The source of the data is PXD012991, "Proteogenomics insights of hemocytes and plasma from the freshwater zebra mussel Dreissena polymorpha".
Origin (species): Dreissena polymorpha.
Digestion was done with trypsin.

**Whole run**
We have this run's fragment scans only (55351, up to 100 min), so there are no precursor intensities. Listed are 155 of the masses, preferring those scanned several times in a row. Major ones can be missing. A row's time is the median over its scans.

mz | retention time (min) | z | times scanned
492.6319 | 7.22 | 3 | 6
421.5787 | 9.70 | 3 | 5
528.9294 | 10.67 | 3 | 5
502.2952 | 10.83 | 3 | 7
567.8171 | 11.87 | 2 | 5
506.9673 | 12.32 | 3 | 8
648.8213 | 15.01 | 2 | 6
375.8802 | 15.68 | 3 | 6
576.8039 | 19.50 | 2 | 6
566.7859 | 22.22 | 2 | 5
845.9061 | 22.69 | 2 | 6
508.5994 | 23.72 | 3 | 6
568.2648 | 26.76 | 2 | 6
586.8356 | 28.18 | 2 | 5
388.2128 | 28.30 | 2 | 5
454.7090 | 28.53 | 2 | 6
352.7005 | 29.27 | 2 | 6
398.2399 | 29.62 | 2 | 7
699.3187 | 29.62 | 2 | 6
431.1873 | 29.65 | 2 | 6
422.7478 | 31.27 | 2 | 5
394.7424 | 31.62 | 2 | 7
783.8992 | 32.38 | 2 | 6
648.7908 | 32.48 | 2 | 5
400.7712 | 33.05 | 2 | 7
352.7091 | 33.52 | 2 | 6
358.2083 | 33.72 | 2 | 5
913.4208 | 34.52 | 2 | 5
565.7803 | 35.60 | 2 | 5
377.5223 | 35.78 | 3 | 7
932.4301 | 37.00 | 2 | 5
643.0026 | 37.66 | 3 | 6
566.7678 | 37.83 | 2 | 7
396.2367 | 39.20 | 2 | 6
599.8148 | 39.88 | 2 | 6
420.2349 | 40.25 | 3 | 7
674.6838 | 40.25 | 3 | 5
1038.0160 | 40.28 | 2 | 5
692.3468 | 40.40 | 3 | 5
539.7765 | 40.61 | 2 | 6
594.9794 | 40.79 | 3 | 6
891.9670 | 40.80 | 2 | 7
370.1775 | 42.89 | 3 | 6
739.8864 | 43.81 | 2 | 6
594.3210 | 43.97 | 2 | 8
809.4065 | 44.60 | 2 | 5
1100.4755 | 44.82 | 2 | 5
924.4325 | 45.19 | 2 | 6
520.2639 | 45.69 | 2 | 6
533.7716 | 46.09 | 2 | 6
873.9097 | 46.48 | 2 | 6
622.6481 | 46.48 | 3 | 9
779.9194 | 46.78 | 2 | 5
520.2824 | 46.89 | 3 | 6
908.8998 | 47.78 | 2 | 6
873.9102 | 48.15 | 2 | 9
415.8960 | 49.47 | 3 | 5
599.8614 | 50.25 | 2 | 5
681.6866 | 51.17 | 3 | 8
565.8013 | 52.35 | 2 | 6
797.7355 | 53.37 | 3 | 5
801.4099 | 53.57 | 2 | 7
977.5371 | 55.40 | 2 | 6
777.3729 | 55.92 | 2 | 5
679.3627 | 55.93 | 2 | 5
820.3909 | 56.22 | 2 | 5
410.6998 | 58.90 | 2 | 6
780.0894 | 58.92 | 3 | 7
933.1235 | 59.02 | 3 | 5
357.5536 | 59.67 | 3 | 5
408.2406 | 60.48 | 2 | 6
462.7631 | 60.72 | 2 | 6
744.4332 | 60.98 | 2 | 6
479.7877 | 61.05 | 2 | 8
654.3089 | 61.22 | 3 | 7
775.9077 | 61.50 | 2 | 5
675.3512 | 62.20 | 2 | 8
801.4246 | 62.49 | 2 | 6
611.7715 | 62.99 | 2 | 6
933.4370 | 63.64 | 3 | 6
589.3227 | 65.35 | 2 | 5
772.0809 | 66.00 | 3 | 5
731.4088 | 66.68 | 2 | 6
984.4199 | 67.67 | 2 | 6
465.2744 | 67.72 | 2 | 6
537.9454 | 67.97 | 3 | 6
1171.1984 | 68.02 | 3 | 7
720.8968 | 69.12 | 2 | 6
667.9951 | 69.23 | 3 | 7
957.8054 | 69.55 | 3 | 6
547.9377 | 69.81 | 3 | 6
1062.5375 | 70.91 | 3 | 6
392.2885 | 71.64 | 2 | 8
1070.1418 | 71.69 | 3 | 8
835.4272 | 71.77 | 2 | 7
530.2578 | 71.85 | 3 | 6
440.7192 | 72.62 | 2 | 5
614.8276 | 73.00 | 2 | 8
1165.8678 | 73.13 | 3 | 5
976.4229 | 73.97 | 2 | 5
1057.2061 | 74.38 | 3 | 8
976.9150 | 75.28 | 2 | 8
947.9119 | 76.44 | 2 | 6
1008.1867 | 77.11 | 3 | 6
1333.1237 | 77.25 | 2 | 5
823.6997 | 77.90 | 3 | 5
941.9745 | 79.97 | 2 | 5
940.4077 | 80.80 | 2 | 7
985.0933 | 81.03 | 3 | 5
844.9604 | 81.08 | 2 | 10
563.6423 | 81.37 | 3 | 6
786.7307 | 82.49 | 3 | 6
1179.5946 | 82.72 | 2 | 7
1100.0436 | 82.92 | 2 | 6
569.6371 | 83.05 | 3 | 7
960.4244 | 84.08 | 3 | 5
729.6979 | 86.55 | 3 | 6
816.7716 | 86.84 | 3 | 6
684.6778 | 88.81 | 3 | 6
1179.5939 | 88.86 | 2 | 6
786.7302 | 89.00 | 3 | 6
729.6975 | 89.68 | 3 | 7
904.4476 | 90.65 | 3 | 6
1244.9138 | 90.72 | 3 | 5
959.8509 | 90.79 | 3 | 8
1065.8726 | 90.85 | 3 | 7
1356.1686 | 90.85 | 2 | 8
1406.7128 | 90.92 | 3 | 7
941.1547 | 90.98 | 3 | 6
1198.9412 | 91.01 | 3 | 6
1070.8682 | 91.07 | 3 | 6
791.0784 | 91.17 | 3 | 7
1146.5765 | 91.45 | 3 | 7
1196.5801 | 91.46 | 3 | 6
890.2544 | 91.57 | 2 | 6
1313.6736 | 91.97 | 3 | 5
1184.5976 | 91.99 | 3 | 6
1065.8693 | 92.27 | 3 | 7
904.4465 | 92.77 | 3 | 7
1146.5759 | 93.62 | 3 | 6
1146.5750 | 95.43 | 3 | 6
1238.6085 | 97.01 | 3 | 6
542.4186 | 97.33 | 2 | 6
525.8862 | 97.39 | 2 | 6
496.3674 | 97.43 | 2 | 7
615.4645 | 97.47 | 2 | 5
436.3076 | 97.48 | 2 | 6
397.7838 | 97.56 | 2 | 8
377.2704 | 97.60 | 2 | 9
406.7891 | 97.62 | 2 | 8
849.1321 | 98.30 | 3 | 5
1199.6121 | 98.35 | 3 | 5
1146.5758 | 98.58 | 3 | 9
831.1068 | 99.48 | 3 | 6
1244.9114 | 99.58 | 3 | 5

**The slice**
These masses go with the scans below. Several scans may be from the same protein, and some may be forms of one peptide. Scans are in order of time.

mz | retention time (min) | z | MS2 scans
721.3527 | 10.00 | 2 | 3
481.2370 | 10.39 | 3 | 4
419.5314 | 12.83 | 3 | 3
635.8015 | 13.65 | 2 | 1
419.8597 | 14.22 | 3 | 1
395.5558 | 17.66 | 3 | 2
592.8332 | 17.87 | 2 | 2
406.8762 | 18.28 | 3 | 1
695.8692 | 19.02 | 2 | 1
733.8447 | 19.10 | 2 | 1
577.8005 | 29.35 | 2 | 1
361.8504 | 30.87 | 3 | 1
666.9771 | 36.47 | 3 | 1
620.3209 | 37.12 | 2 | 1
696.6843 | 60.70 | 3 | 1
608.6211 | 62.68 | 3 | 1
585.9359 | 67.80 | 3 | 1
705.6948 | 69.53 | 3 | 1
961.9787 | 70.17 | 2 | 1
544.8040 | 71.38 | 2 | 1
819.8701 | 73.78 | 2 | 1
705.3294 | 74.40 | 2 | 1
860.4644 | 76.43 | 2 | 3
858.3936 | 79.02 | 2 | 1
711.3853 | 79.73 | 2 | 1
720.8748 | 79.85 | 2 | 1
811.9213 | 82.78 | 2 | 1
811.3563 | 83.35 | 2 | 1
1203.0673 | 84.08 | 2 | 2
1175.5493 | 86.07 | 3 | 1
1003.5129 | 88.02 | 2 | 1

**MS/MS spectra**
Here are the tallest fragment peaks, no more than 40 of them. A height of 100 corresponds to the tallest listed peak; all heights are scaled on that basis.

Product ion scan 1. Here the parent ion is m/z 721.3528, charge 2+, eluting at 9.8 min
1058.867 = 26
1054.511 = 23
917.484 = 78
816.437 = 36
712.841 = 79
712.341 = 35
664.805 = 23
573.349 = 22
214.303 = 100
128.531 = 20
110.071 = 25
Sequence: LGGC(+57.02)HTNEVNRGK (confidence 90%)
From: Uncharacterized protein (DPMN_147992, A0A9D4FAZ6)
Labelled peaks:
- 573.349: y5
- 816.437: y7
- 917.484: y8
- 664.805: y12²⁺
- 712.341: parent-H2O²⁺
- 712.841: parent-NH3²⁺
- 110.071: H immonium

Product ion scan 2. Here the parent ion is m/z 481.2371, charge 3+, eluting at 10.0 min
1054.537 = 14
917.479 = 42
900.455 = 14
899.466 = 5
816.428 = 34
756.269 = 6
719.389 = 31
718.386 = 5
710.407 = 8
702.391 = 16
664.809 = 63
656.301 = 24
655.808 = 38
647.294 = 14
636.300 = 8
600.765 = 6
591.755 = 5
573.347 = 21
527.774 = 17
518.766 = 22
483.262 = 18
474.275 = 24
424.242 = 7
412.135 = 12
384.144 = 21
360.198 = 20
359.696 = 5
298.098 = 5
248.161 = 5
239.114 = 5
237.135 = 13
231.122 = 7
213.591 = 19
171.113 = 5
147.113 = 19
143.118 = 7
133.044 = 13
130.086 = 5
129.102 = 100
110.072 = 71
Same neutral mass as scan 1, in a different charge state and at about the same time. Shared peaks include that scan's y5, y7, y8 and y12²⁺.
Sequence: LGGC(+57.02)HTNEVNRGK (confidence 99%)
From: Uncharacterized protein (DPMN_147992, A0A9D4FAZ6)
Labelled peaks:
- 147.113: y1
- 474.275: y4
- 573.347: y5
- 702.391: y6
- 816.428: y7
- 917.479: y8
- 1054.537: y9
- 527.774: y9²⁺
- 636.300: y11²⁺
- 664.809: y12²⁺
- 171.113: b2
- 129.102: y1-H2O
- 130.086: y1-NH3
- 899.466: y8-H2O
- 900.455: y8-NH3
- 518.766: y9-H2O²⁺
- 655.808: y12-H2O²⁺
- 656.301: y12-NH3²⁺
- 143.118: a2
- 239.114: HT internal
- 298.098: C(+57.02)H internal
- 110.072: H immonium
- 133.044: C(cam) immonium

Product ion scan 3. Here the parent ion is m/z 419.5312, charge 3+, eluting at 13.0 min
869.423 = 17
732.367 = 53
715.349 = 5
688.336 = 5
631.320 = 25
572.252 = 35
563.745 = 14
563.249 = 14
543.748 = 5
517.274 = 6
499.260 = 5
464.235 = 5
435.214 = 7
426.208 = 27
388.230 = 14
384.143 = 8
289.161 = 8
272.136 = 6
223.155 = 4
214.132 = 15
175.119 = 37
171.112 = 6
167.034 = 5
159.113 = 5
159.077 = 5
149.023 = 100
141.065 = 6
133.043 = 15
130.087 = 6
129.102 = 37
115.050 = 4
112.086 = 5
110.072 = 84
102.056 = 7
Relative to scan 2, the neutral mass is about 185.12 Da lighter. The peaks in common include that scan's b2. Shifted by that mass: that scan's y4 to 289.161 (y2 here), y5 to 388.230 (y3 here), y6 to 517.274 (y4 here), y7 to 631.320 (y5 here), y8 to 732.367 (y6 here).
Sequence: LGGC(+57.02)HTNEVNR (confidence 99%)
From: Uncharacterized protein (DPMN_147992, A0A9D4FAZ6)
Labelled peaks:
- 175.119: y1
- 289.161: y2
- 388.230: y3
- 517.274: y4
- 631.320: y5
- 732.367: y6
- 869.423: y7
- 435.214: y7²⁺
- 543.748: y9²⁺
- 572.252: y10²⁺
- 171.112: b2
- 272.136: y2-NH3
- 499.260: y4-H2O
- 715.349: y6-NH3
- 426.208: y7-H2O²⁺
- 563.249: y10-H2O²⁺
- 563.745: y10-NH3²⁺
- 115.050: GG internal
- 102.056: E immonium
- 110.072: H immonium
- 112.086: R-NH3 immonium
- 133.043: C(cam) immonium

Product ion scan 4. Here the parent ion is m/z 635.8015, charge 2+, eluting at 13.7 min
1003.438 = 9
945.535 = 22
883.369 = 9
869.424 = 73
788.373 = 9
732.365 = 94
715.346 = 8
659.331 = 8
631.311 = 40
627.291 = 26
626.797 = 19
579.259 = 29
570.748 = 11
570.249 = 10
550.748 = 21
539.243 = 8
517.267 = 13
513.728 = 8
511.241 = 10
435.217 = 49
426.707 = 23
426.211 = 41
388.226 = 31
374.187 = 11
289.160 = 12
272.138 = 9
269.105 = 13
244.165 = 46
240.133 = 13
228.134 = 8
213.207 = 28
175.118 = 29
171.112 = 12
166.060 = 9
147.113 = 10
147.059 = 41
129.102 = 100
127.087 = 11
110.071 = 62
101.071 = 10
Against scan 3, the neutral mass is about 14.02 Da heavier. Recurring here: scan 3's y1, y2, y3, y4, y5, y6, y7 and y7²⁺. Shifted by that mass, divided by the ion's charge: scan 3's y9²⁺ to 550.748, y10²⁺ to 579.259.
Sequence: LGGC(+71.04)HTNEVNR (confidence 90%)
From: Uncharacterized protein (DPMN_147992, A0A9D4FAZ6)
Labelled peaks:
- 175.118: y1
- 289.160: y2
- 388.226: y3
- 517.267: y4
- 631.311: y5
- 732.365: y6
- 869.424: y7
- 435.217: y7²⁺
- 550.748: y9²⁺
- 579.259: y10²⁺
- 171.112: b2
- 228.134: b3
- 539.243: b5
- 883.369: b8
- 272.138: y2-NH3
- 715.346: y6-NH3
- 426.211: y7-H2O²⁺
- 426.707: y7-NH3²⁺
- 513.728: y8-NH3²⁺
- 570.249: y10-H2O²⁺
- 570.748: y10-NH3²⁺
- 511.241: a5
- 626.797: parent-H2O²⁺
- 627.291: parent-NH3²⁺
- 110.071: H immonium

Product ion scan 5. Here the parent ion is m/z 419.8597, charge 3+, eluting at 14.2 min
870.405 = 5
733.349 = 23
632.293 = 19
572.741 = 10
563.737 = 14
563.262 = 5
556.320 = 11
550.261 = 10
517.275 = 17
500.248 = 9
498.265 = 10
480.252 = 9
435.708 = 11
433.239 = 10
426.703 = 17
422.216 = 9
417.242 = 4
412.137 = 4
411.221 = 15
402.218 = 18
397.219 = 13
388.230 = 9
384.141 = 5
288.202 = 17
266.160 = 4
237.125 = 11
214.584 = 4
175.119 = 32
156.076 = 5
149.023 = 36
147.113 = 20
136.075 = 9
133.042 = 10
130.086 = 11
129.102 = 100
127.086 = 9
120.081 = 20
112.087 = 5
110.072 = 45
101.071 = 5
Against scan 3, the neutral mass is about 0.99 Da heavier. Shared peaks include that scan's y1, y3 and y4. Shifted by that mass, divided by the ion's charge: scan 3's y5 to 632.293, y6 to 733.349, y7 to 870.405, y7²⁺ to 435.708, y10²⁺ to 572.741.
Sequence: LGGC(+57.02)HTN(+0.98)EVNR (confidence 98%)
From: Uncharacterized protein (DPMN_147992, A0A9D4FAZ6)
Labelled peaks:
- 175.119: y1
- 388.230: y3
- 517.275: y4
- 632.293: y5
- 733.349: y6
- 870.405: y7
- 435.708: y7²⁺
- 572.741: y10²⁺
- 500.248: y4-NH3
- 426.703: y7-H2O²⁺
- 563.737: y10-H2O²⁺
- 412.137: GGC(+57.02)H internal
- 110.072: H immonium
- 112.087: R-NH3 immonium
- 133.042: C(cam) immonium

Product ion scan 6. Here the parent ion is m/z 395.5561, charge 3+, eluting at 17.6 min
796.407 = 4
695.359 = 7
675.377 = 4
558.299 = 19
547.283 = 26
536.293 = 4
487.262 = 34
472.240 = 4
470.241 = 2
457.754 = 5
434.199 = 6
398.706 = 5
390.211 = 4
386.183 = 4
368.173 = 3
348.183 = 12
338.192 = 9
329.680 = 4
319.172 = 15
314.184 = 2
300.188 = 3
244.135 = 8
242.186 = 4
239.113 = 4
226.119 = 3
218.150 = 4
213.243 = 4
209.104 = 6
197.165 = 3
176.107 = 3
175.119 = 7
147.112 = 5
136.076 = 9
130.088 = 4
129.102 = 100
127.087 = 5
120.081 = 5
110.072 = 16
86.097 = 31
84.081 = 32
Sequence: LKFTHAPQSR (confidence 99%)
From: Uncharacterized protein (DPMN_121837, A0A9D4GQT9)
Labelled peaks:
- 175.119: y1
- 390.211: y3
- 487.262: y4
- 244.135: y4²⁺
- 558.299: y5
- 695.359: y6
- 348.183: y6²⁺
- 796.407: y7
- 398.706: y7²⁺
- 472.240: y8²⁺
- 536.293: y9²⁺
- 242.186: b2
- 314.184: b5²⁺
- 368.173: FTH-H2O internal
- 386.183: FTH internal
- 84.081: K-NH3 immonium
- 86.097: L/I immonium
- 110.072: H immonium
- 120.081: F immonium

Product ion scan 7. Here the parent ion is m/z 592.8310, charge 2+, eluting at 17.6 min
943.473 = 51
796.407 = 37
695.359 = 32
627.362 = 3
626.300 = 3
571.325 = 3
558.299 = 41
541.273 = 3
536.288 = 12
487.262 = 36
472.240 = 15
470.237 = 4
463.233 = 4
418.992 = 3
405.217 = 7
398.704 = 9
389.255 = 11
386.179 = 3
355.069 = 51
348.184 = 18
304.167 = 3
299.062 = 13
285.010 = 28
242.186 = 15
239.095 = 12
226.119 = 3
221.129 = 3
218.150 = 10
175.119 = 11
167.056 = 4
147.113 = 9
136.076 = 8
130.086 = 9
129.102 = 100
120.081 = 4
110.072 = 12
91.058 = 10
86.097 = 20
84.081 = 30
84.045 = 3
Same neutral mass as scan 6, at another charge and at about the same time. Shared peaks include that scan's y4, y5, y6, y6²⁺, y7, y7²⁺, y8²⁺ and y9²⁺.
Sequence: LKFTHAPQSR (confidence 99%)
From: Uncharacterized protein (DPMN_121837, A0A9D4GQT9)
Labelled peaks:
- 175.119: y1
- 487.262: y4
- 558.299: y5
- 695.359: y6
- 348.184: y6²⁺
- 796.407: y7
- 398.704: y7²⁺
- 943.473: y8
- 472.240: y8²⁺
- 536.288: y9²⁺
- 242.186: b2
- 389.255: b3
- 627.362: b5
- 470.237: y4-NH3
- 541.273: y5-NH3
- 463.233: y8-H2O²⁺
- 226.119: PQ internal
- 386.179: FTH internal
- 84.045: Q-NH3 immonium
- 84.081: K-NH3 immonium
- 86.097: L/I immonium
- 110.072: H immonium
- 120.081: F immonium

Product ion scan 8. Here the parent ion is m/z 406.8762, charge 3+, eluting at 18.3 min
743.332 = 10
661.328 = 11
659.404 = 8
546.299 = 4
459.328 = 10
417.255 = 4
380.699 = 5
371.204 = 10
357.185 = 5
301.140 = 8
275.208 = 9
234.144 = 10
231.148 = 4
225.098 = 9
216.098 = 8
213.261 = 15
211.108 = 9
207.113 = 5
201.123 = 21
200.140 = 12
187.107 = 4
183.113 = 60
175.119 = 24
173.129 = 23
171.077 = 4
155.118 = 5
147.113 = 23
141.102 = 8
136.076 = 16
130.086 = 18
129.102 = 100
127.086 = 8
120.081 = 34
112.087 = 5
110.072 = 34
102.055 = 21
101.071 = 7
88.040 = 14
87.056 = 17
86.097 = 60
Sequence: KFSLDEQHSK (confidence 90%)
From: SLIT-ROBO Rho GTPase activating protein (DPMN_005057, A0A9D4MSH6)
Labelled peaks:
- 147.113: y1
- 234.144: y2
- 371.204: y3
- 743.332: y6
- 129.102: y1-H2O
- 130.086: y1-NH3
- 86.097: L/I immonium
- 88.040: D immonium
- 101.071: Q immonium
- 102.055: E immonium
- 110.072: H immonium
- 120.081: F immonium

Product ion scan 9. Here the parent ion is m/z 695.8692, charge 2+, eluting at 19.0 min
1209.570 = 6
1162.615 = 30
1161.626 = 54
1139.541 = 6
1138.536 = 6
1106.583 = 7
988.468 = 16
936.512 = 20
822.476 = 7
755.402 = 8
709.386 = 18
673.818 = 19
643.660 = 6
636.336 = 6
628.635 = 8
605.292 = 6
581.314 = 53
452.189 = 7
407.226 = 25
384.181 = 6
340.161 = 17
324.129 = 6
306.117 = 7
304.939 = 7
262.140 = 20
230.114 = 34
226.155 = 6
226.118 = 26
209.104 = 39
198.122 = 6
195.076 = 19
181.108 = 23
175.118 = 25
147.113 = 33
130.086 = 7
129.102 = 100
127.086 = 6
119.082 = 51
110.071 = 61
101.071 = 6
Sequence: TQPQNLSSKPYK (confidence 99%)
From: Ribosomal protein S6 kinase (DPMN_015998, A0A9D4N8U9)
Labelled peaks:
- 147.113: y1
- 407.226: y3
- 709.386: y6
- 822.476: y7
- 936.512: y8
- 1161.626: y10
- 581.314: y10²⁺
- 230.114: b2
- 129.102: y1-H2O
- 130.086: y1-NH3
- 636.336: y11-H2O²⁺
- 340.161: PQN internal
- 101.071: Q immonium

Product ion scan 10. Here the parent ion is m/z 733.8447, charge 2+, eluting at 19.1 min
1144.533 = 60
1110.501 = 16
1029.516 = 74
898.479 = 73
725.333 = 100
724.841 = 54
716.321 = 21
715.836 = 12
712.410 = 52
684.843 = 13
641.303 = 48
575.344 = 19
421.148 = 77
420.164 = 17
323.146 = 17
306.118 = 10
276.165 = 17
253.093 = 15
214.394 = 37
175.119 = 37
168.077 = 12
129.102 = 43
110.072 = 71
Sequence: QGHDMGEHSVITR (confidence 99%)
From: Reelin (DPMN_131701, A0A9D4FR46)
Labelled peaks:
- 175.119: y1
- 276.165: y2
- 575.344: y5
- 712.410: y6
- 898.479: y8
- 1029.516: y9
- 1144.533: y10
- 641.303: y11²⁺
- 323.146: b3
- 168.077: b2-H2O
- 306.118: b3-NH3
- 420.164: b4-H2O
- 421.148: b4-NH3
- 724.841: parent-H2O²⁺
- 725.333: parent-NH3²⁺
- 253.093: HD internal
- 110.072: H immonium

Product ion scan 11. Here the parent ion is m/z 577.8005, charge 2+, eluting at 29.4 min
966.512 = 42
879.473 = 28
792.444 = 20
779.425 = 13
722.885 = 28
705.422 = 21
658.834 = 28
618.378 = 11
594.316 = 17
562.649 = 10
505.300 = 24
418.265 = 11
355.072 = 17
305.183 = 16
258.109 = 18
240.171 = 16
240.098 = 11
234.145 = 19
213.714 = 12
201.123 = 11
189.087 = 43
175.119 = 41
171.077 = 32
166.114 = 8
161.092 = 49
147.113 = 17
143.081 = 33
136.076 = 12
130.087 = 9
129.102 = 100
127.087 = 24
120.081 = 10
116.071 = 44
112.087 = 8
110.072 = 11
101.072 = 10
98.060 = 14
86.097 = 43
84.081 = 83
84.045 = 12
Sequence: STSSSSLSLASK (confidence 99%)
From: SLIT-ROBO Rho GTPase activating protein (DPMN_005057, A0A9D4MSH6)
Labelled peaks:
- 147.113: y1
- 234.145: y2
- 305.183: y3
- 418.265: y4
- 505.300: y5
- 618.378: y6
- 705.422: y7
- 792.444: y8
- 879.473: y9
- 966.512: y10
- 189.087: b2
- 129.102: y1-H2O
- 130.087: y1-NH3
- 171.077: b2-H2O
- 258.109: b3-H2O
- 161.092: a2
- 201.123: SL internal
- 84.081: K-NH3 immonium
- 86.097: L/I immonium

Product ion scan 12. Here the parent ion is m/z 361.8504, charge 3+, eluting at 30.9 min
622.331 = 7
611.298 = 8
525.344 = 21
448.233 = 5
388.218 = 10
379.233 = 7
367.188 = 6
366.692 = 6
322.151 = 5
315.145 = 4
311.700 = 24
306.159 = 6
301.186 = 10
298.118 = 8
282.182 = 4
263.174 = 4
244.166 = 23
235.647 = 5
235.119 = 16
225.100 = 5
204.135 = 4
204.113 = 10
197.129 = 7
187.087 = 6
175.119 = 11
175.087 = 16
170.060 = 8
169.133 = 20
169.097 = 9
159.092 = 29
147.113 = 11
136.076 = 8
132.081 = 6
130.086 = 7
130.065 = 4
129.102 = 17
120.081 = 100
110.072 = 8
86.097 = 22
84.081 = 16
Sequence: FWQPHSPGK (confidence 99%)
From: Reelin (DPMN_131701, A0A9D4FR46)
Labelled peaks:
- 147.113: y1
- 204.135: y2
- 301.186: y3
- 388.218: y4
- 622.331: y6
- 129.102: y1-H2O
- 130.086: y1-NH3
- 366.692: y7-H2O²⁺
- 367.188: y7-NH3²⁺
- 306.159: a2
- 225.100: HS internal
- 235.119: PH internal
- 315.145: WQ internal
- 322.151: PHS internal
- 84.081: K-NH3 immonium
- 110.072: H immonium
- 120.081: F immonium
- 159.092: W immonium

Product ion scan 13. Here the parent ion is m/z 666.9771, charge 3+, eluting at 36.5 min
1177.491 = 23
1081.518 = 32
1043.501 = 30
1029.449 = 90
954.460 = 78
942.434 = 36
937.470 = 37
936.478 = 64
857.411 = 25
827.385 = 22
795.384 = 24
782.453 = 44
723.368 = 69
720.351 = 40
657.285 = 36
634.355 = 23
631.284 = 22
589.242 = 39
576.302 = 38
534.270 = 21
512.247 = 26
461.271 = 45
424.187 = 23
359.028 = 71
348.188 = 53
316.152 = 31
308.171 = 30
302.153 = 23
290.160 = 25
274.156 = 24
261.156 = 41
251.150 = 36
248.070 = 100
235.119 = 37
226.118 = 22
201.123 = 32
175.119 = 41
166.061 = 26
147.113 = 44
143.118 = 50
Sequence: GIHGEHSESEGGVFDLSNK (confidence 99%)
From: Arginine kinase (DPMN_045310, A0A9D4I1A3)
Labelled peaks:
- 147.113: y1
- 261.156: y2
- 348.188: y3
- 461.271: y4
- 576.302: y5
- 723.368: y6
- 936.478: y9
- 308.171: b3
- 631.284: b6
- 316.152: b6²⁺
- 424.187: b8²⁺
- 1177.491: b12
- 589.242: b12²⁺
- 290.160: b3-H2O
- 143.118: a2
Likely also present: SC(+57.02)MPHWMQQK [z=2] - b2 248.070, y4 534.270, y5 720.351, y6 857.411, y7 954.460

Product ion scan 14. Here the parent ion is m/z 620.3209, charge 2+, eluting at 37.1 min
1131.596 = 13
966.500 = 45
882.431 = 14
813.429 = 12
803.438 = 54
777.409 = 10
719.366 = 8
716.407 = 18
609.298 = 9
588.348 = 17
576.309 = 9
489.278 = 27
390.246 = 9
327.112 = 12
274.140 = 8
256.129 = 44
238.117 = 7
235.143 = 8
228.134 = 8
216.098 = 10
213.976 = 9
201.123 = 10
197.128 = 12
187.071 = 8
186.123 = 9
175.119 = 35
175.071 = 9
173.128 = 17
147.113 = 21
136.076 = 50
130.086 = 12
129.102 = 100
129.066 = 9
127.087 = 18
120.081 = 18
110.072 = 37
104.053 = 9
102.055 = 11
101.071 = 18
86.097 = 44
Sequence: SSVYSQVSQVR (confidence 99%)
From: Inositol hexakisphosphate and diphosphoinositol-pentakisphosphate kinase (DPMN_008248, A0A9D4MVR8)
Labelled peaks:
- 175.119: y1
- 489.278: y4
- 588.348: y5
- 716.407: y6
- 803.438: y7
- 966.500: y8
- 175.071: b2
- 274.140: b3
- 256.129: b3-H2O
- 101.071: Q immonium
- 136.076: Y immonium

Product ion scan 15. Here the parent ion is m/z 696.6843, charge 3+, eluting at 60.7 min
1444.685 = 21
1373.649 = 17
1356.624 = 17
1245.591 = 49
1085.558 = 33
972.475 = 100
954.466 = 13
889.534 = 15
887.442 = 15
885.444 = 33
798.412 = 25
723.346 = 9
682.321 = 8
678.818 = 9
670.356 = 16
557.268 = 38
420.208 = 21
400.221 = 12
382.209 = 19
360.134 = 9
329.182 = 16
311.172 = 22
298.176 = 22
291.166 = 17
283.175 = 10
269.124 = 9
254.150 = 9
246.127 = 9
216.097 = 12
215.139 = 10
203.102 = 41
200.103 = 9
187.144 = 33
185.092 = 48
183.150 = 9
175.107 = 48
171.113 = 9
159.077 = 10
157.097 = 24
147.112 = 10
Sequence: TTLGGTLAQC(+57.02)ISSGALHEGSK (confidence 99%)
From: Arginine kinase (DPMN_045310, A0A9D4I1A3)
Labelled peaks:
- 147.112: y1
- 291.166: y3
- 420.208: y4
- 557.268: y5
- 670.356: y6
- 798.412: y8
- 885.444: y9
- 972.475: y10
- 1085.558: y11
- 1245.591: y12
- 1373.649: y13
- 1444.685: y14
- 203.102: b2
- 954.466: y10-H2O
- 1356.624: y13-NH3
- 678.818: y13-NH3²⁺
- 185.092: b2-H2O
- 298.176: b3-H2O
- 175.107: a2
- 159.077: GT internal
- 171.113: LG internal
- 187.144: TL-CO internal
- 200.103: AQ internal
- 215.139: TL internal
- 216.097: GGT internal
- 329.182: TLGG internal
- 360.134: AQC(+57.02) internal

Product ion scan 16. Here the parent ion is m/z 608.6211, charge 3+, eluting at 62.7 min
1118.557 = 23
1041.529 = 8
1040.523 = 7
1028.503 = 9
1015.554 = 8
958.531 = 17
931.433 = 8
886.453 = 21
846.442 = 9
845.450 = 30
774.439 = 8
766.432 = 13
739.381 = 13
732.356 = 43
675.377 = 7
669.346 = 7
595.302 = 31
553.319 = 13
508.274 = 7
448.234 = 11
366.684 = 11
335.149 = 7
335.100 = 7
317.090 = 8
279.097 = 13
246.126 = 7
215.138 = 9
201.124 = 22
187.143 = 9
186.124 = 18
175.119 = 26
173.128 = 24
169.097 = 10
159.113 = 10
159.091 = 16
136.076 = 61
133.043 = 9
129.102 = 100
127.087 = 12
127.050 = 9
Sequence: GKC(+57.02)SSWC(+57.02)IIHFLC(+57.02)R (confidence 99%)
From: Uncharacterized protein (DPMN_147992, A0A9D4FAZ6)
Labelled peaks:
- 175.119: y1
- 335.149: y2
- 448.234: y3
- 595.302: y4
- 732.356: y5
- 366.684: y5²⁺
- 845.450: y6
- 958.531: y7
- 1118.557: y8
- 186.124: b2
- 169.097: b2-NH3
- 317.090: C(+57.02)SS-H2O internal
- 335.100: C(+57.02)SS internal
- 133.043: C(cam) immonium
- 159.091: W immonium

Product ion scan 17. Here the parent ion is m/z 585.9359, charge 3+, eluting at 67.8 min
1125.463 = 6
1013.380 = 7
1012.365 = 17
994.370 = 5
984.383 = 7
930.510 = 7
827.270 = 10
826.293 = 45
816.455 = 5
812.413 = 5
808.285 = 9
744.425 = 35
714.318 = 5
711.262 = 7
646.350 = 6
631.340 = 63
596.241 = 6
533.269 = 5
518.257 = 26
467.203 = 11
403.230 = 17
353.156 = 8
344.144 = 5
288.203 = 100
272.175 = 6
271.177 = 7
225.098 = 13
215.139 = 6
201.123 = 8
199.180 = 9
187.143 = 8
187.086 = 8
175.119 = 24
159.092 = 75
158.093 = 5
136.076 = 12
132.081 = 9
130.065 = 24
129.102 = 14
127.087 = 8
Sequence: HSGANEDDWLIDDLR (confidence 99%)
From: Reelin (DPMN_131701, A0A9D4FR46)
Labelled peaks:
- 175.119: y1
- 288.203: y2
- 403.230: y3
- 518.257: y4
- 631.340: y5
- 744.425: y6
- 930.510: y7
- 225.098: b2
- 353.156: b4
- 467.203: b5
- 596.241: b6
- 711.262: b7
- 826.293: b8
- 1012.365: b9
- 1125.463: b10
- 158.093: y1-NH3
- 271.177: y2-NH3
- 808.285: b8-H2O
- 994.370: b9-H2O
- 984.383: a9
- 344.144: IDD internal
- 159.092: W immonium

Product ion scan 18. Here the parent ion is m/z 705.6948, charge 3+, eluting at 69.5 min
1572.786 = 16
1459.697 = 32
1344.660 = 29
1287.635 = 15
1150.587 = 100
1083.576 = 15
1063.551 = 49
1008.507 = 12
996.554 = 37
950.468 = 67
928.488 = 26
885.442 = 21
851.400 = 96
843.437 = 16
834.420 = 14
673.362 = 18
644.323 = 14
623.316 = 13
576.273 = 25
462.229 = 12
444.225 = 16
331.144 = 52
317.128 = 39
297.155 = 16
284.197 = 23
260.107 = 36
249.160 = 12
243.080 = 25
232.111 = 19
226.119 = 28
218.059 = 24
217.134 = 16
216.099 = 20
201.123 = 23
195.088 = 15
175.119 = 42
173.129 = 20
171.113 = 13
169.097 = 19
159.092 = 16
Sequence: VC(+57.02)GLLLDGHSLVFQNTGER (confidence 99%)
From: Reelin (DPMN_131701, A0A9D4FR46)
Labelled peaks:
- 175.119: y1
- 462.229: y4
- 576.273: y5
- 851.400: y7
- 950.468: y8
- 1063.551: y9
- 1150.587: y10
- 1287.635: y11
- 644.323: y11²⁺
- 1344.660: y12
- 1459.697: y13
- 1572.786: y14
- 843.437: y15²⁺
- 928.488: y17²⁺
- 1008.507: y18²⁺
- 260.107: b2
- 317.128: b3
- 444.225: y4-H2O
- 834.420: y15-H2O²⁺
- 232.111: a2
- 171.113: GL internal
- 173.129: SL-CO internal
- 195.088: GH internal
- 201.123: SL internal
- 216.099: NT internal
- 218.059: C(+57.02)G internal
- 284.197: GLL internal
- 331.144: C(+57.02)GL internal

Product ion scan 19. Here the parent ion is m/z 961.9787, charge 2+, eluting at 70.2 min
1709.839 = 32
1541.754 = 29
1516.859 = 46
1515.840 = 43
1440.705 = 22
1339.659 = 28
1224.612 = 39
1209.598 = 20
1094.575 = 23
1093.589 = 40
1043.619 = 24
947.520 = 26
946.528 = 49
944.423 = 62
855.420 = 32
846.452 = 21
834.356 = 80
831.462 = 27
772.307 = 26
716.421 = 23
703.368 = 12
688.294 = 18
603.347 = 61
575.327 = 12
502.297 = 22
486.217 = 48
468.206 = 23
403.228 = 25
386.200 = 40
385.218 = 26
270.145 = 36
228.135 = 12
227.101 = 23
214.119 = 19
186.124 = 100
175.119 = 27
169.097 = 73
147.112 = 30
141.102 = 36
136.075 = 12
Sequence: NVPATTDMFTEITVQQK (confidence 99%)
From: SLIT-ROBO Rho GTPase activating protein (DPMN_005057, A0A9D4MSH6)
Labelled peaks:
- 147.112: y1
- 403.228: y3
- 502.297: y4
- 603.347: y5
- 716.421: y6
- 946.528: y8
- 1093.589: y9
- 1224.612: y10
- 1339.659: y11
- 1440.705: y12
- 1541.754: y13
- 1709.839: y15
- 855.420: y15²⁺
- 214.119: b2
- 385.218: y3-H2O
- 386.200: y3-NH3
- 186.124: a2
- 141.102: PA-CO internal
- 169.097: PA internal
- 228.135: VQ internal
- 270.145: PAT internal
- 486.217: PATTD internal

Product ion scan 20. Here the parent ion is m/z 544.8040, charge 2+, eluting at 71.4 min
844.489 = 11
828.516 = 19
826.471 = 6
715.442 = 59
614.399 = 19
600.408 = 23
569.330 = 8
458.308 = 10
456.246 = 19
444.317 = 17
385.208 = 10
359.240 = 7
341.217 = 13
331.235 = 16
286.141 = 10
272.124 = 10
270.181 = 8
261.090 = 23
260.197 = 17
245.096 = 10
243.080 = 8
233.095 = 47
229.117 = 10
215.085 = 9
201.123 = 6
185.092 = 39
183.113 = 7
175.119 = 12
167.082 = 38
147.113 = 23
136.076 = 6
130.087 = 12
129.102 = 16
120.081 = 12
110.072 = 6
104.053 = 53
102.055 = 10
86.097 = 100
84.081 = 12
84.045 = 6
Sequence: EMLDGVLAIK (confidence 99%)
From: Arginine kinase (DPMN_045310, A0A9D4I1A3)
Labelled peaks:
- 147.113: y1
- 260.197: y2
- 331.235: y3
- 444.317: y4
- 600.408: y6
- 715.442: y7
- 828.516: y8
- 261.090: b2
- 129.102: y1-H2O
- 130.087: y1-NH3
- 243.080: b2-H2O
- 102.055: a1
- 233.095: a2
- 201.123: LD-CO internal
- 229.117: LD internal
- 270.181: GVL internal
- 272.124: DGV internal
- 286.141: LDG internal
- 341.217: GVLA internal
- 385.208: LDGV internal
- 84.045: E-H2O immonium
- 84.081: K-NH3 immonium
- 86.097: L/I immonium
- 104.053: M immonium

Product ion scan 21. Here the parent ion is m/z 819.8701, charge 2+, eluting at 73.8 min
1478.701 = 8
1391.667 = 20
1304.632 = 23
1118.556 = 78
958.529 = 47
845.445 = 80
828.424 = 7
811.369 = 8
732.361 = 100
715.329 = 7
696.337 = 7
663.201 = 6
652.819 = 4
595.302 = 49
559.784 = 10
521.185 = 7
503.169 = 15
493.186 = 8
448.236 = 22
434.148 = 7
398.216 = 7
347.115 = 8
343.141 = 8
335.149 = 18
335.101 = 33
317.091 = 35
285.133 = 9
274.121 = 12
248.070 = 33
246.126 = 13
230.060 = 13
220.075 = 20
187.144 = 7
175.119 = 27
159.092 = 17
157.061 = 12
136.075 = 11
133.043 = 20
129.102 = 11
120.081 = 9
Compared with scan 16, this peptide measures about 185.12 Da lighter. Shared peaks include scan 16's y1, y2, y3, y4, y5, y6, y7 and y8.
Sequence: C(+57.02)SSWC(+57.02)IIHFLC(+57.02)R (confidence 99%)
From: Uncharacterized protein (DPMN_147992, A0A9D4FAZ6)
Labelled peaks:
- 175.119: y1
- 335.149: y2
- 448.236: y3
- 595.302: y4
- 732.361: y5
- 845.445: y6
- 958.529: y7
- 1118.556: y8
- 559.784: y8²⁺
- 1304.632: y9
- 652.819: y9²⁺
- 1391.667: y10
- 696.337: y10²⁺
- 1478.701: y11
- 248.070: b2
- 335.101: b3
- 521.185: b4
- 715.329: y5-NH3
- 828.424: y6-NH3
- 230.060: b2-H2O
- 317.091: b3-H2O
- 503.169: b4-H2O
- 663.201: b5-H2O
- 133.043: a1
- 220.075: a2
- 493.186: a4
- 811.369: parent-NH3²⁺
- 246.126: SW-CO internal
- 274.121: SW internal
- 285.133: HF internal
- 347.115: WC(+57.02) internal
- 398.216: IHF internal
- 434.148: SWC(+57.02) internal
- 120.081: F immonium
- 159.092: W immonium

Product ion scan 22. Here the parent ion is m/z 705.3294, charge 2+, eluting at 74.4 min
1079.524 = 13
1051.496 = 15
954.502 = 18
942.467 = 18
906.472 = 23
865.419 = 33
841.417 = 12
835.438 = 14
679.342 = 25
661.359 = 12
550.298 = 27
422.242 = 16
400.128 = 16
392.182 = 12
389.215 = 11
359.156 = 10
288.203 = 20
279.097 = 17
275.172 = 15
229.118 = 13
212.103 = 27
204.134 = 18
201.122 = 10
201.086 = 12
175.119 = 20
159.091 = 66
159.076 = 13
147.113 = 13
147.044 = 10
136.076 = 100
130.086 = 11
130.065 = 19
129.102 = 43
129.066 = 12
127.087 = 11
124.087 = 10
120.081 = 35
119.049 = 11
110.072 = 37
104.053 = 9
Sequence: ASAEWWEGAFAGK (confidence 99%)
From: SLIT-ROBO Rho GTPase activating protein (DPMN_005057, A0A9D4MSH6)
Labelled peaks:
- 147.113: y1
- 204.134: y2
- 275.172: y3
- 422.242: y4
- 550.298: y6
- 679.342: y7
- 865.419: y8
- 1051.496: y9
- 159.076: b2
- 359.156: b4
- 129.102: y1-H2O
- 130.086: y1-NH3
- 212.103: b3-H2O
- 120.081: F immonium
- 159.091: W immonium

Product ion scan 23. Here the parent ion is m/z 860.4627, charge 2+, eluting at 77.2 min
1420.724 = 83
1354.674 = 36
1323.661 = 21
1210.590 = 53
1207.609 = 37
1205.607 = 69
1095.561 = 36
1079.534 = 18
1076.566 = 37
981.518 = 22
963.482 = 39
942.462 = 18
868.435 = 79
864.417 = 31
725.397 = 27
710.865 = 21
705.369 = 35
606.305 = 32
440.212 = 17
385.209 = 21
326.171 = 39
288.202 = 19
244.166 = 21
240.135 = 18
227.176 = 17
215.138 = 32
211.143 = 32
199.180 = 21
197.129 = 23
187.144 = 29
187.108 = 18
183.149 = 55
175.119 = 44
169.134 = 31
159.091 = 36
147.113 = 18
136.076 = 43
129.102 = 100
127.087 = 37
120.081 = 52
Sequence: VSIPLDNLYVC(+57.02)GTLR (confidence 99%)
From: Reelin (DPMN_131701, A0A9D4FR46)
Labelled peaks:
- 175.119: y1
- 288.202: y2
- 606.305: y5
- 705.369: y6
- 868.435: y7
- 981.518: y8
- 1095.561: y9
- 1210.590: y10
- 1323.661: y11
- 1420.724: y12
- 710.865: y12²⁺
- 187.108: b2
- 326.171: PLD internal
- 440.212: PLDN internal
- 136.076: Y immonium

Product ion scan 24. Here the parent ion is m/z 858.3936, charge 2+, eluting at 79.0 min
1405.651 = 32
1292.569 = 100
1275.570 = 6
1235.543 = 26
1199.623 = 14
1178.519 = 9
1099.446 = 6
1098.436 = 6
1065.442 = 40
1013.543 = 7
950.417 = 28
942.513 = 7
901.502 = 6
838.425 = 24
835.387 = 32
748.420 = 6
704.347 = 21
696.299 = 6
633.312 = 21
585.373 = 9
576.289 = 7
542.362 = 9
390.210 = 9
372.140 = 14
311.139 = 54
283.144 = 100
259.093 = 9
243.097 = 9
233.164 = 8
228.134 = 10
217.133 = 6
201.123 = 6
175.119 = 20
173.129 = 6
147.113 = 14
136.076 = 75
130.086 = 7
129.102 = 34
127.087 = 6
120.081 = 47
Sequence: YFIGGLDDMAGWTNR (confidence 99%)
From: Phosphatidylinositol-glycan-specific phospholipase D (DPMN_177083, A0A9D4E841)
Labelled peaks:
- 175.119: y1
- 390.210: y3
- 576.289: y4
- 633.312: y5
- 704.347: y6
- 835.387: y7
- 950.417: y8
- 1065.442: y9
- 1178.519: y10
- 1235.543: y11
- 1292.569: y12
- 1405.651: y13
- 311.139: b2
- 283.144: a2
- 228.134: IGG internal
- 120.081: F immonium
- 136.076: Y immonium

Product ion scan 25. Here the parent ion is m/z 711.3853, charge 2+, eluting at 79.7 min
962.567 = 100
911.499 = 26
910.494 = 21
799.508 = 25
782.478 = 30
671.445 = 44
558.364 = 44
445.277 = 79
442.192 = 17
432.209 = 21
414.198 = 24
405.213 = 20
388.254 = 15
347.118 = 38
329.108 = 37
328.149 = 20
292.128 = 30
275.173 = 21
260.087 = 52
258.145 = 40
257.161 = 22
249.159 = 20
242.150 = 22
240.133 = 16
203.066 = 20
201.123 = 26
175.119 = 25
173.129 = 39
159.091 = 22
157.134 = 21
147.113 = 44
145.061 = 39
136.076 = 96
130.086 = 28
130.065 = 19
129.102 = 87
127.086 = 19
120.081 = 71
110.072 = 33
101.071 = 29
Sequence: SGDSLYQLLGLQK (confidence 99%)
From: J domain-containing protein (DPMN_014486, A0A9D4N7D7)
Labelled peaks:
- 147.113: y1
- 275.173: y2
- 388.254: y3
- 445.277: y4
- 558.364: y5
- 671.445: y6
- 799.508: y7
- 962.567: y8
- 145.061: b2
- 260.087: b3
- 347.118: b4
- 129.102: y1-H2O
- 130.086: y1-NH3
- 257.161: y2-H2O
- 258.145: y2-NH3
- 782.478: y7-NH3
- 329.108: b4-H2O
- 442.192: b5-H2O
- 173.129: SL-CO internal
- 201.123: SL internal
- 203.066: DS internal
- 242.150: QL internal
- 292.128: YQ internal
- 405.213: LYQ internal
- 101.071: Q immonium
- 136.076: Y immonium

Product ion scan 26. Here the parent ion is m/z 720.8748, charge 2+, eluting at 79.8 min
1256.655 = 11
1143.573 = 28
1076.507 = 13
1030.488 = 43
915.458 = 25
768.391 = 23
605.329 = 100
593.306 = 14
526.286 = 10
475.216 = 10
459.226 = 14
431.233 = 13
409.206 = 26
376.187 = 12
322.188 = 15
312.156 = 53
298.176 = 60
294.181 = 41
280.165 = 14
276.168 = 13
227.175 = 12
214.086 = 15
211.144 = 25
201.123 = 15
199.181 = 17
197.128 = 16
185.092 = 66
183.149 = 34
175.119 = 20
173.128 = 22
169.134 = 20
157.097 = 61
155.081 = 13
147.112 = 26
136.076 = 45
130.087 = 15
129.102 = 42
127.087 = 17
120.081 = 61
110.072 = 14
Sequence: SPIIDFYPVDFK (confidence 99%)
From: CCHC-type domain-containing protein (DPMN_097485, A0A9D4R4S6)
Labelled peaks:
- 147.112: y1
- 294.181: y2
- 409.206: y3
- 605.329: y5
- 768.391: y6
- 915.458: y7
- 1030.488: y8
- 1143.573: y9
- 1256.655: y10
- 185.092: b2
- 298.176: b3
- 526.286: b5
- 129.102: y1-H2O
- 130.087: y1-NH3
- 276.168: y2-H2O
- 376.187: y6-NH3²⁺
- 280.165: b3-H2O
- 157.097: a2
- 169.134: PV-CO internal
- 183.149: PI-CO internal
- 197.128: PV internal
- 199.181: II-CO internal
- 211.144: PI internal
- 227.175: II internal
- 312.156: PVD internal
- 459.226: PVDF internal
- 475.216: YPVD internal
- 120.081: F immonium
- 136.076: Y immonium

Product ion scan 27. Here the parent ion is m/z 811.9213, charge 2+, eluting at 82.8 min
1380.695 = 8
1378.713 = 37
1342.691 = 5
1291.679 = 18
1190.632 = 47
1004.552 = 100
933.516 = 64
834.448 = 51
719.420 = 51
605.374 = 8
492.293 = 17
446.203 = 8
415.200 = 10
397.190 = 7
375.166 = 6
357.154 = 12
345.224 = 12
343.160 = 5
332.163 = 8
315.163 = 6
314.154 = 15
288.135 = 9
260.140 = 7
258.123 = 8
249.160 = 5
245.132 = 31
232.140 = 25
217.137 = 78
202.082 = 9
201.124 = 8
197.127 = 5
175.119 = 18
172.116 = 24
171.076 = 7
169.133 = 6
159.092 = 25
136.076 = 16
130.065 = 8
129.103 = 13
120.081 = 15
Sequence: MLSTWAVDNLFIGR (confidence 99%)
From: Reelin (DPMN_131701, A0A9D4FR46)
Labelled peaks:
- 175.119: y1
- 232.140: y2
- 345.224: y3
- 492.293: y4
- 605.374: y5
- 719.420: y6
- 834.448: y7
- 933.516: y8
- 1004.552: y9
- 1190.632: y10
- 1291.679: y11
- 1378.713: y12
- 245.132: b2
- 332.163: b3
- 314.154: b3-H2O
- 415.200: b4-H2O
- 217.137: a2
- 201.124: LS internal
- 258.123: WA internal
- 260.140: TW-CO internal
- 288.135: TW internal
- 343.160: DNL internal
- 357.154: STW-H2O internal
- 375.166: STW internal
- 446.203: STWA internal
- 120.081: F immonium
- 159.092: W immonium

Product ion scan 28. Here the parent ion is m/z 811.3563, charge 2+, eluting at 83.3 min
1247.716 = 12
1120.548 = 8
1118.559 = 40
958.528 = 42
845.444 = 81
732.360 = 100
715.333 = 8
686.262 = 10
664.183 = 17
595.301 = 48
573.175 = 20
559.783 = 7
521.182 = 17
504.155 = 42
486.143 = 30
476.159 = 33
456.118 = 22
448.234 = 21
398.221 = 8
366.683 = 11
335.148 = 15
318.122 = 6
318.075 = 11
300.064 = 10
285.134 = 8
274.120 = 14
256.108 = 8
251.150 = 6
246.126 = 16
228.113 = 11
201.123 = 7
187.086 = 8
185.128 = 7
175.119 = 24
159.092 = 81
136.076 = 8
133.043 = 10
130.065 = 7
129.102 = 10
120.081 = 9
Against scan 21, this peptide measures about 17.03 Da lighter. The peaks in common include scan 21's y2, y3, y4, y5, y6, y7, y8 and y8²⁺. Moved by the same mass: scan 21's b3 to 318.075, b4 to 504.155.
Sequence: C(+39.99)SSWC(+57.02)IIHFLC(+57.02)R (confidence 70%); alternatively anything else (confidence 30%)
From: Uncharacterized protein (DPMN_147992, A0A9D4FAZ6), if the peptide is right
Labelled peaks:
- 175.119: y1
- 335.148: y2
- 448.234: y3
- 595.301: y4
- 732.360: y5
- 845.444: y6
- 958.528: y7
- 1118.559: y8
- 559.783: y8²⁺
- 318.075: b3
- 504.155: b4
- 664.183: b5
- 318.122: y2-NH3
- 715.333: y5-NH3
- 300.064: b3-H2O
- 486.143: b4-H2O
- 476.159: a4
- 246.126: SW-CO internal
- 251.150: IH internal
- 256.108: SW-H2O internal
- 274.120: SW internal
- 285.134: HF internal
- 398.221: IHF internal
- 521.182: SSWC(+57.02) internal
- 120.081: F immonium
- 133.043: C(cam) immonium
- 159.092: W immonium

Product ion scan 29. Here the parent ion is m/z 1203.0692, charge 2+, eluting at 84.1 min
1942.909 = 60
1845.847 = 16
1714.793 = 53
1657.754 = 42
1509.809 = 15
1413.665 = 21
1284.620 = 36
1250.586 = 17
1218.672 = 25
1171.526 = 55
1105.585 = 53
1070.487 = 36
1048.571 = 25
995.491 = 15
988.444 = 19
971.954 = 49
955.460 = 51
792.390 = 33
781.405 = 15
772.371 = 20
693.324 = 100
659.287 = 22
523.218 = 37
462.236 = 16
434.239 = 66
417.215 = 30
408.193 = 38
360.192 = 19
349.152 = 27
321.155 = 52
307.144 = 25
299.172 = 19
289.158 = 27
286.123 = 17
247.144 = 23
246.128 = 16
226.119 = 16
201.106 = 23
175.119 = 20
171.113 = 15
Sequence: not identified

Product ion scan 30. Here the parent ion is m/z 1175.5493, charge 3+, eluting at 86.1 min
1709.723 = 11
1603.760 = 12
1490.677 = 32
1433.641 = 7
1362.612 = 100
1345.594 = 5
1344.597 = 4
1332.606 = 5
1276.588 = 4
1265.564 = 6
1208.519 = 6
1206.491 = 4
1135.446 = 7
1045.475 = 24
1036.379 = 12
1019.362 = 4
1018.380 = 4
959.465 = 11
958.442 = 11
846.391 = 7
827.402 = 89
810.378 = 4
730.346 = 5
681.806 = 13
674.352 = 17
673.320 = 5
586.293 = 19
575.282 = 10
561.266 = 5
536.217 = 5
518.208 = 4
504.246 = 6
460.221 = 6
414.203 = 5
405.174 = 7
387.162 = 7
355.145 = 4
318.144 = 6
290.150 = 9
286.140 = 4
Sequence: LGDAFAVGDLNSDGFDDLVIGAPGYSMPGSPQEGR (confidence 99%)
From: Phosphatidylinositol-glycan-specific phospholipase D (DPMN_177083, A0A9D4E841)
Labelled peaks:
- 586.293: y5
- 673.320: y6
- 730.346: y7
- 827.402: y8
- 414.203: y8²⁺
- 958.442: y9
- 1045.475: y10
- 1208.519: y11
- 1265.564: y12
- 1362.612: y13
- 681.806: y13²⁺
- 1433.641: y14
- 1490.677: y15
- 1603.760: y16
- 286.140: b3
- 504.246: b5
- 575.282: b6
- 674.352: b7
- 846.391: b9
- 959.465: b10
- 1332.606: b14
- 1709.723: b17
- 810.378: y8-NH3
- 1344.597: y13-H2O
- 1345.594: y13-NH3
- 290.150: AFA internal
- 318.144: PGY internal
- 405.174: DAFA internal
- 536.217: PGYSM internal

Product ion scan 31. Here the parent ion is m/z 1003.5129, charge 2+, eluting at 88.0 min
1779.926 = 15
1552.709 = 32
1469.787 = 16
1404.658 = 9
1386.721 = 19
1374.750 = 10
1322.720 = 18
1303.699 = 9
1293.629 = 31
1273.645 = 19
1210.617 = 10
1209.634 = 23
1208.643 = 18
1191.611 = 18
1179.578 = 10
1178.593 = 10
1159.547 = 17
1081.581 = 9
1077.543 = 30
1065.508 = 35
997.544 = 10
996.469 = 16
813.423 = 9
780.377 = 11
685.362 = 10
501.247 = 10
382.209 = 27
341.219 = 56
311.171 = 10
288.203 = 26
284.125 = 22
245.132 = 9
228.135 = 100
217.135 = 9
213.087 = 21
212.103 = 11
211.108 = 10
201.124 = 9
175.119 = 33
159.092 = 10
Sequence: VQLIMQDLGEVEDEIFK (confidence 90%)
From: CCHC-type domain-containing protein (DPMN_097485, A0A9D4R4S6)
Labelled peaks:
- 780.377: y6
- 1065.508: y9
- 1178.593: y10
- 1293.629: y11
- 1552.709: y13
- 228.135: b2
- 341.219: b3
- 1404.658: y12-NH3
- 211.108: b2-NH3
- 1208.643: b11-H2O
- 217.135: IM-CO internal
- 245.132: IM internal

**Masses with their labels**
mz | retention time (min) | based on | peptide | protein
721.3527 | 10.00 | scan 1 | LGGC(+57.02)HTNEVNRGK | Uncharacterized protein (A0A9D4FAZ6)
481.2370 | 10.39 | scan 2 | LGGC(+57.02)HTNEVNRGK | Uncharacterized protein (A0A9D4FAZ6)
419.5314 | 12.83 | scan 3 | LGGC(+57.02)HTNEVNR | Uncharacterized protein (A0A9D4FAZ6)
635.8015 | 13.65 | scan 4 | LGGC(+71.04)HTNEVNR | Uncharacterized protein (A0A9D4FAZ6)
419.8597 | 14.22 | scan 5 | LGGC(+57.02)HTN(+0.98)EVNR | Uncharacterized protein (A0A9D4FAZ6)
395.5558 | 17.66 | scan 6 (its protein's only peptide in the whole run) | LKFTHAPQSR | Uncharacterized protein (A0A9D4GQT9) (rests on one peptide)
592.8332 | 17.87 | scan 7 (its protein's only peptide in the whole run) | LKFTHAPQSR | Uncharacterized protein (A0A9D4GQT9) (rests on one peptide)
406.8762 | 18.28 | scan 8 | KFSLDEQHSK | SLIT-ROBO Rho GTPase activating protein (A0A9D4MSH6)
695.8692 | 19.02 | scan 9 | TQPQNLSSKPYK | Ribosomal protein S6 kinase (A0A9D4N8U9)
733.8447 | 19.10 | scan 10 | QGHDMGEHSVITR | Reelin (A0A9D4FR46)
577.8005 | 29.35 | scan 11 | STSSSSLSLASK | SLIT-ROBO Rho GTPase activating protein (A0A9D4MSH6)
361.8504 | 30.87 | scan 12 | FWQPHSPGK | Reelin (A0A9D4FR46)
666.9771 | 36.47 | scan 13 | GIHGEHSESEGGVFDLSNK | Arginine kinase (A0A9D4I1A3)
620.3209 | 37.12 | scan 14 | SSVYSQVSQVR | Inositol hexakisphosphate and diphosphoinositol-pentakisphosphate kinase (A0A9D4MVR8)
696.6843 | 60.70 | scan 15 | TTLGGTLAQC(+57.02)ISSGALHEGSK | Arginine kinase (A0A9D4I1A3)
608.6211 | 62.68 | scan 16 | GKC(+57.02)SSWC(+57.02)IIHFLC(+57.02)R | Uncharacterized protein (A0A9D4FAZ6)
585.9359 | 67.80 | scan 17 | HSGANEDDWLIDDLR | Reelin (A0A9D4FR46)
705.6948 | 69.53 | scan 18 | VC(+57.02)GLLLDGHSLVFQNTGER | Reelin (A0A9D4FR46)
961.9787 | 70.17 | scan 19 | NVPATTDMFTEITVQQK | SLIT-ROBO Rho GTPase activating protein (A0A9D4MSH6)
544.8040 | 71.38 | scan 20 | EMLDGVLAIK | Arginine kinase (A0A9D4I1A3)
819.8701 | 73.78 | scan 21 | C(+57.02)SSWC(+57.02)IIHFLC(+57.02)R | Uncharacterized protein (A0A9D4FAZ6)
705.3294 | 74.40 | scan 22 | ASAEWWEGAFAGK | SLIT-ROBO Rho GTPase activating protein (A0A9D4MSH6)
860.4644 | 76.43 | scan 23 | VSIPLDNLYVC(+57.02)GTLR | Reelin (A0A9D4FR46)
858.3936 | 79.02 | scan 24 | YFIGGLDDMAGWTNR | Phosphatidylinositol-glycan-specific phospholipase D (A0A9D4E841)
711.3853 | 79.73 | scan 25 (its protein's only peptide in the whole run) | SGDSLYQLLGLQK | J domain-containing protein (A0A9D4N7D7) (rests on one peptide)
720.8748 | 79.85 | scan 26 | SPIIDFYPVDFK | CCHC-type domain-containing protein (A0A9D4R4S6)
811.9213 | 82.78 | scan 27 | MLSTWAVDNLFIGR | Reelin (A0A9D4FR46)
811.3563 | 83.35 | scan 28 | C(+39.99)SSWC(+57.02)IIHFLC(+57.02)R (uncertain) | Uncharacterized protein (A0A9D4FAZ6), if the peptide is right
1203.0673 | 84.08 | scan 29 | unknown | -
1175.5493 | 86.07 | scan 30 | LGDAFAVGDLNSDGFDDLVIGAPGYSMPGSPQEGR | Phosphatidylinositol-glycan-specific phospholipase D (A0A9D4E841)
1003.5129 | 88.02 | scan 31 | VQLIMQDLGEVEDEIFK | CCHC-type domain-containing protein (A0A9D4R4S6)

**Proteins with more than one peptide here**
- Scans 1, 2, 3, 4, 5, 16 and 21: 4 peptides of Uncharacterized protein (DPMN_147992, A0A9D4FAZ6). These scans cover residues 102-126 of its 132 residues. Scan 28 may belong here too.
- Scans 8, 11, 19 and 22: 4 peptides of SLIT-ROBO Rho GTPase activating protein (DPMN_005057, A0A9D4MSH6). These scans cover residues 136-148, 176-187, 386-402 and 438-447 of its 512 residues.
- Scans 10, 12, 17, 18, 23 and 27: 6 peptides of Reelin (DPMN_131701, A0A9D4FR46). These scans cover residues 728-750, 803-815, 891-905, 1016-1034 and 1467-1481 of its 2271 residues.
- Scans 13, 15 and 20: 3 peptides of Arginine kinase (DPMN_045310, A0A9D4I1A3). These scans cover residues 91-111, 715-733 and 746-755 of its 765 residues.
- Scans 24 and 30: 2 peptides of Phosphatidylinositol-glycan-specific phospholipase D (DPMN_177083, A0A9D4E841). These scans cover residues 265-279 and 409-443 of its 550 residues.
- Scans 26 and 31: 2 peptides of CCHC-type domain-containing protein (DPMN_097485, A0A9D4R4S6). These scans cover residues 389-405 and 646-657 of its 865 residues.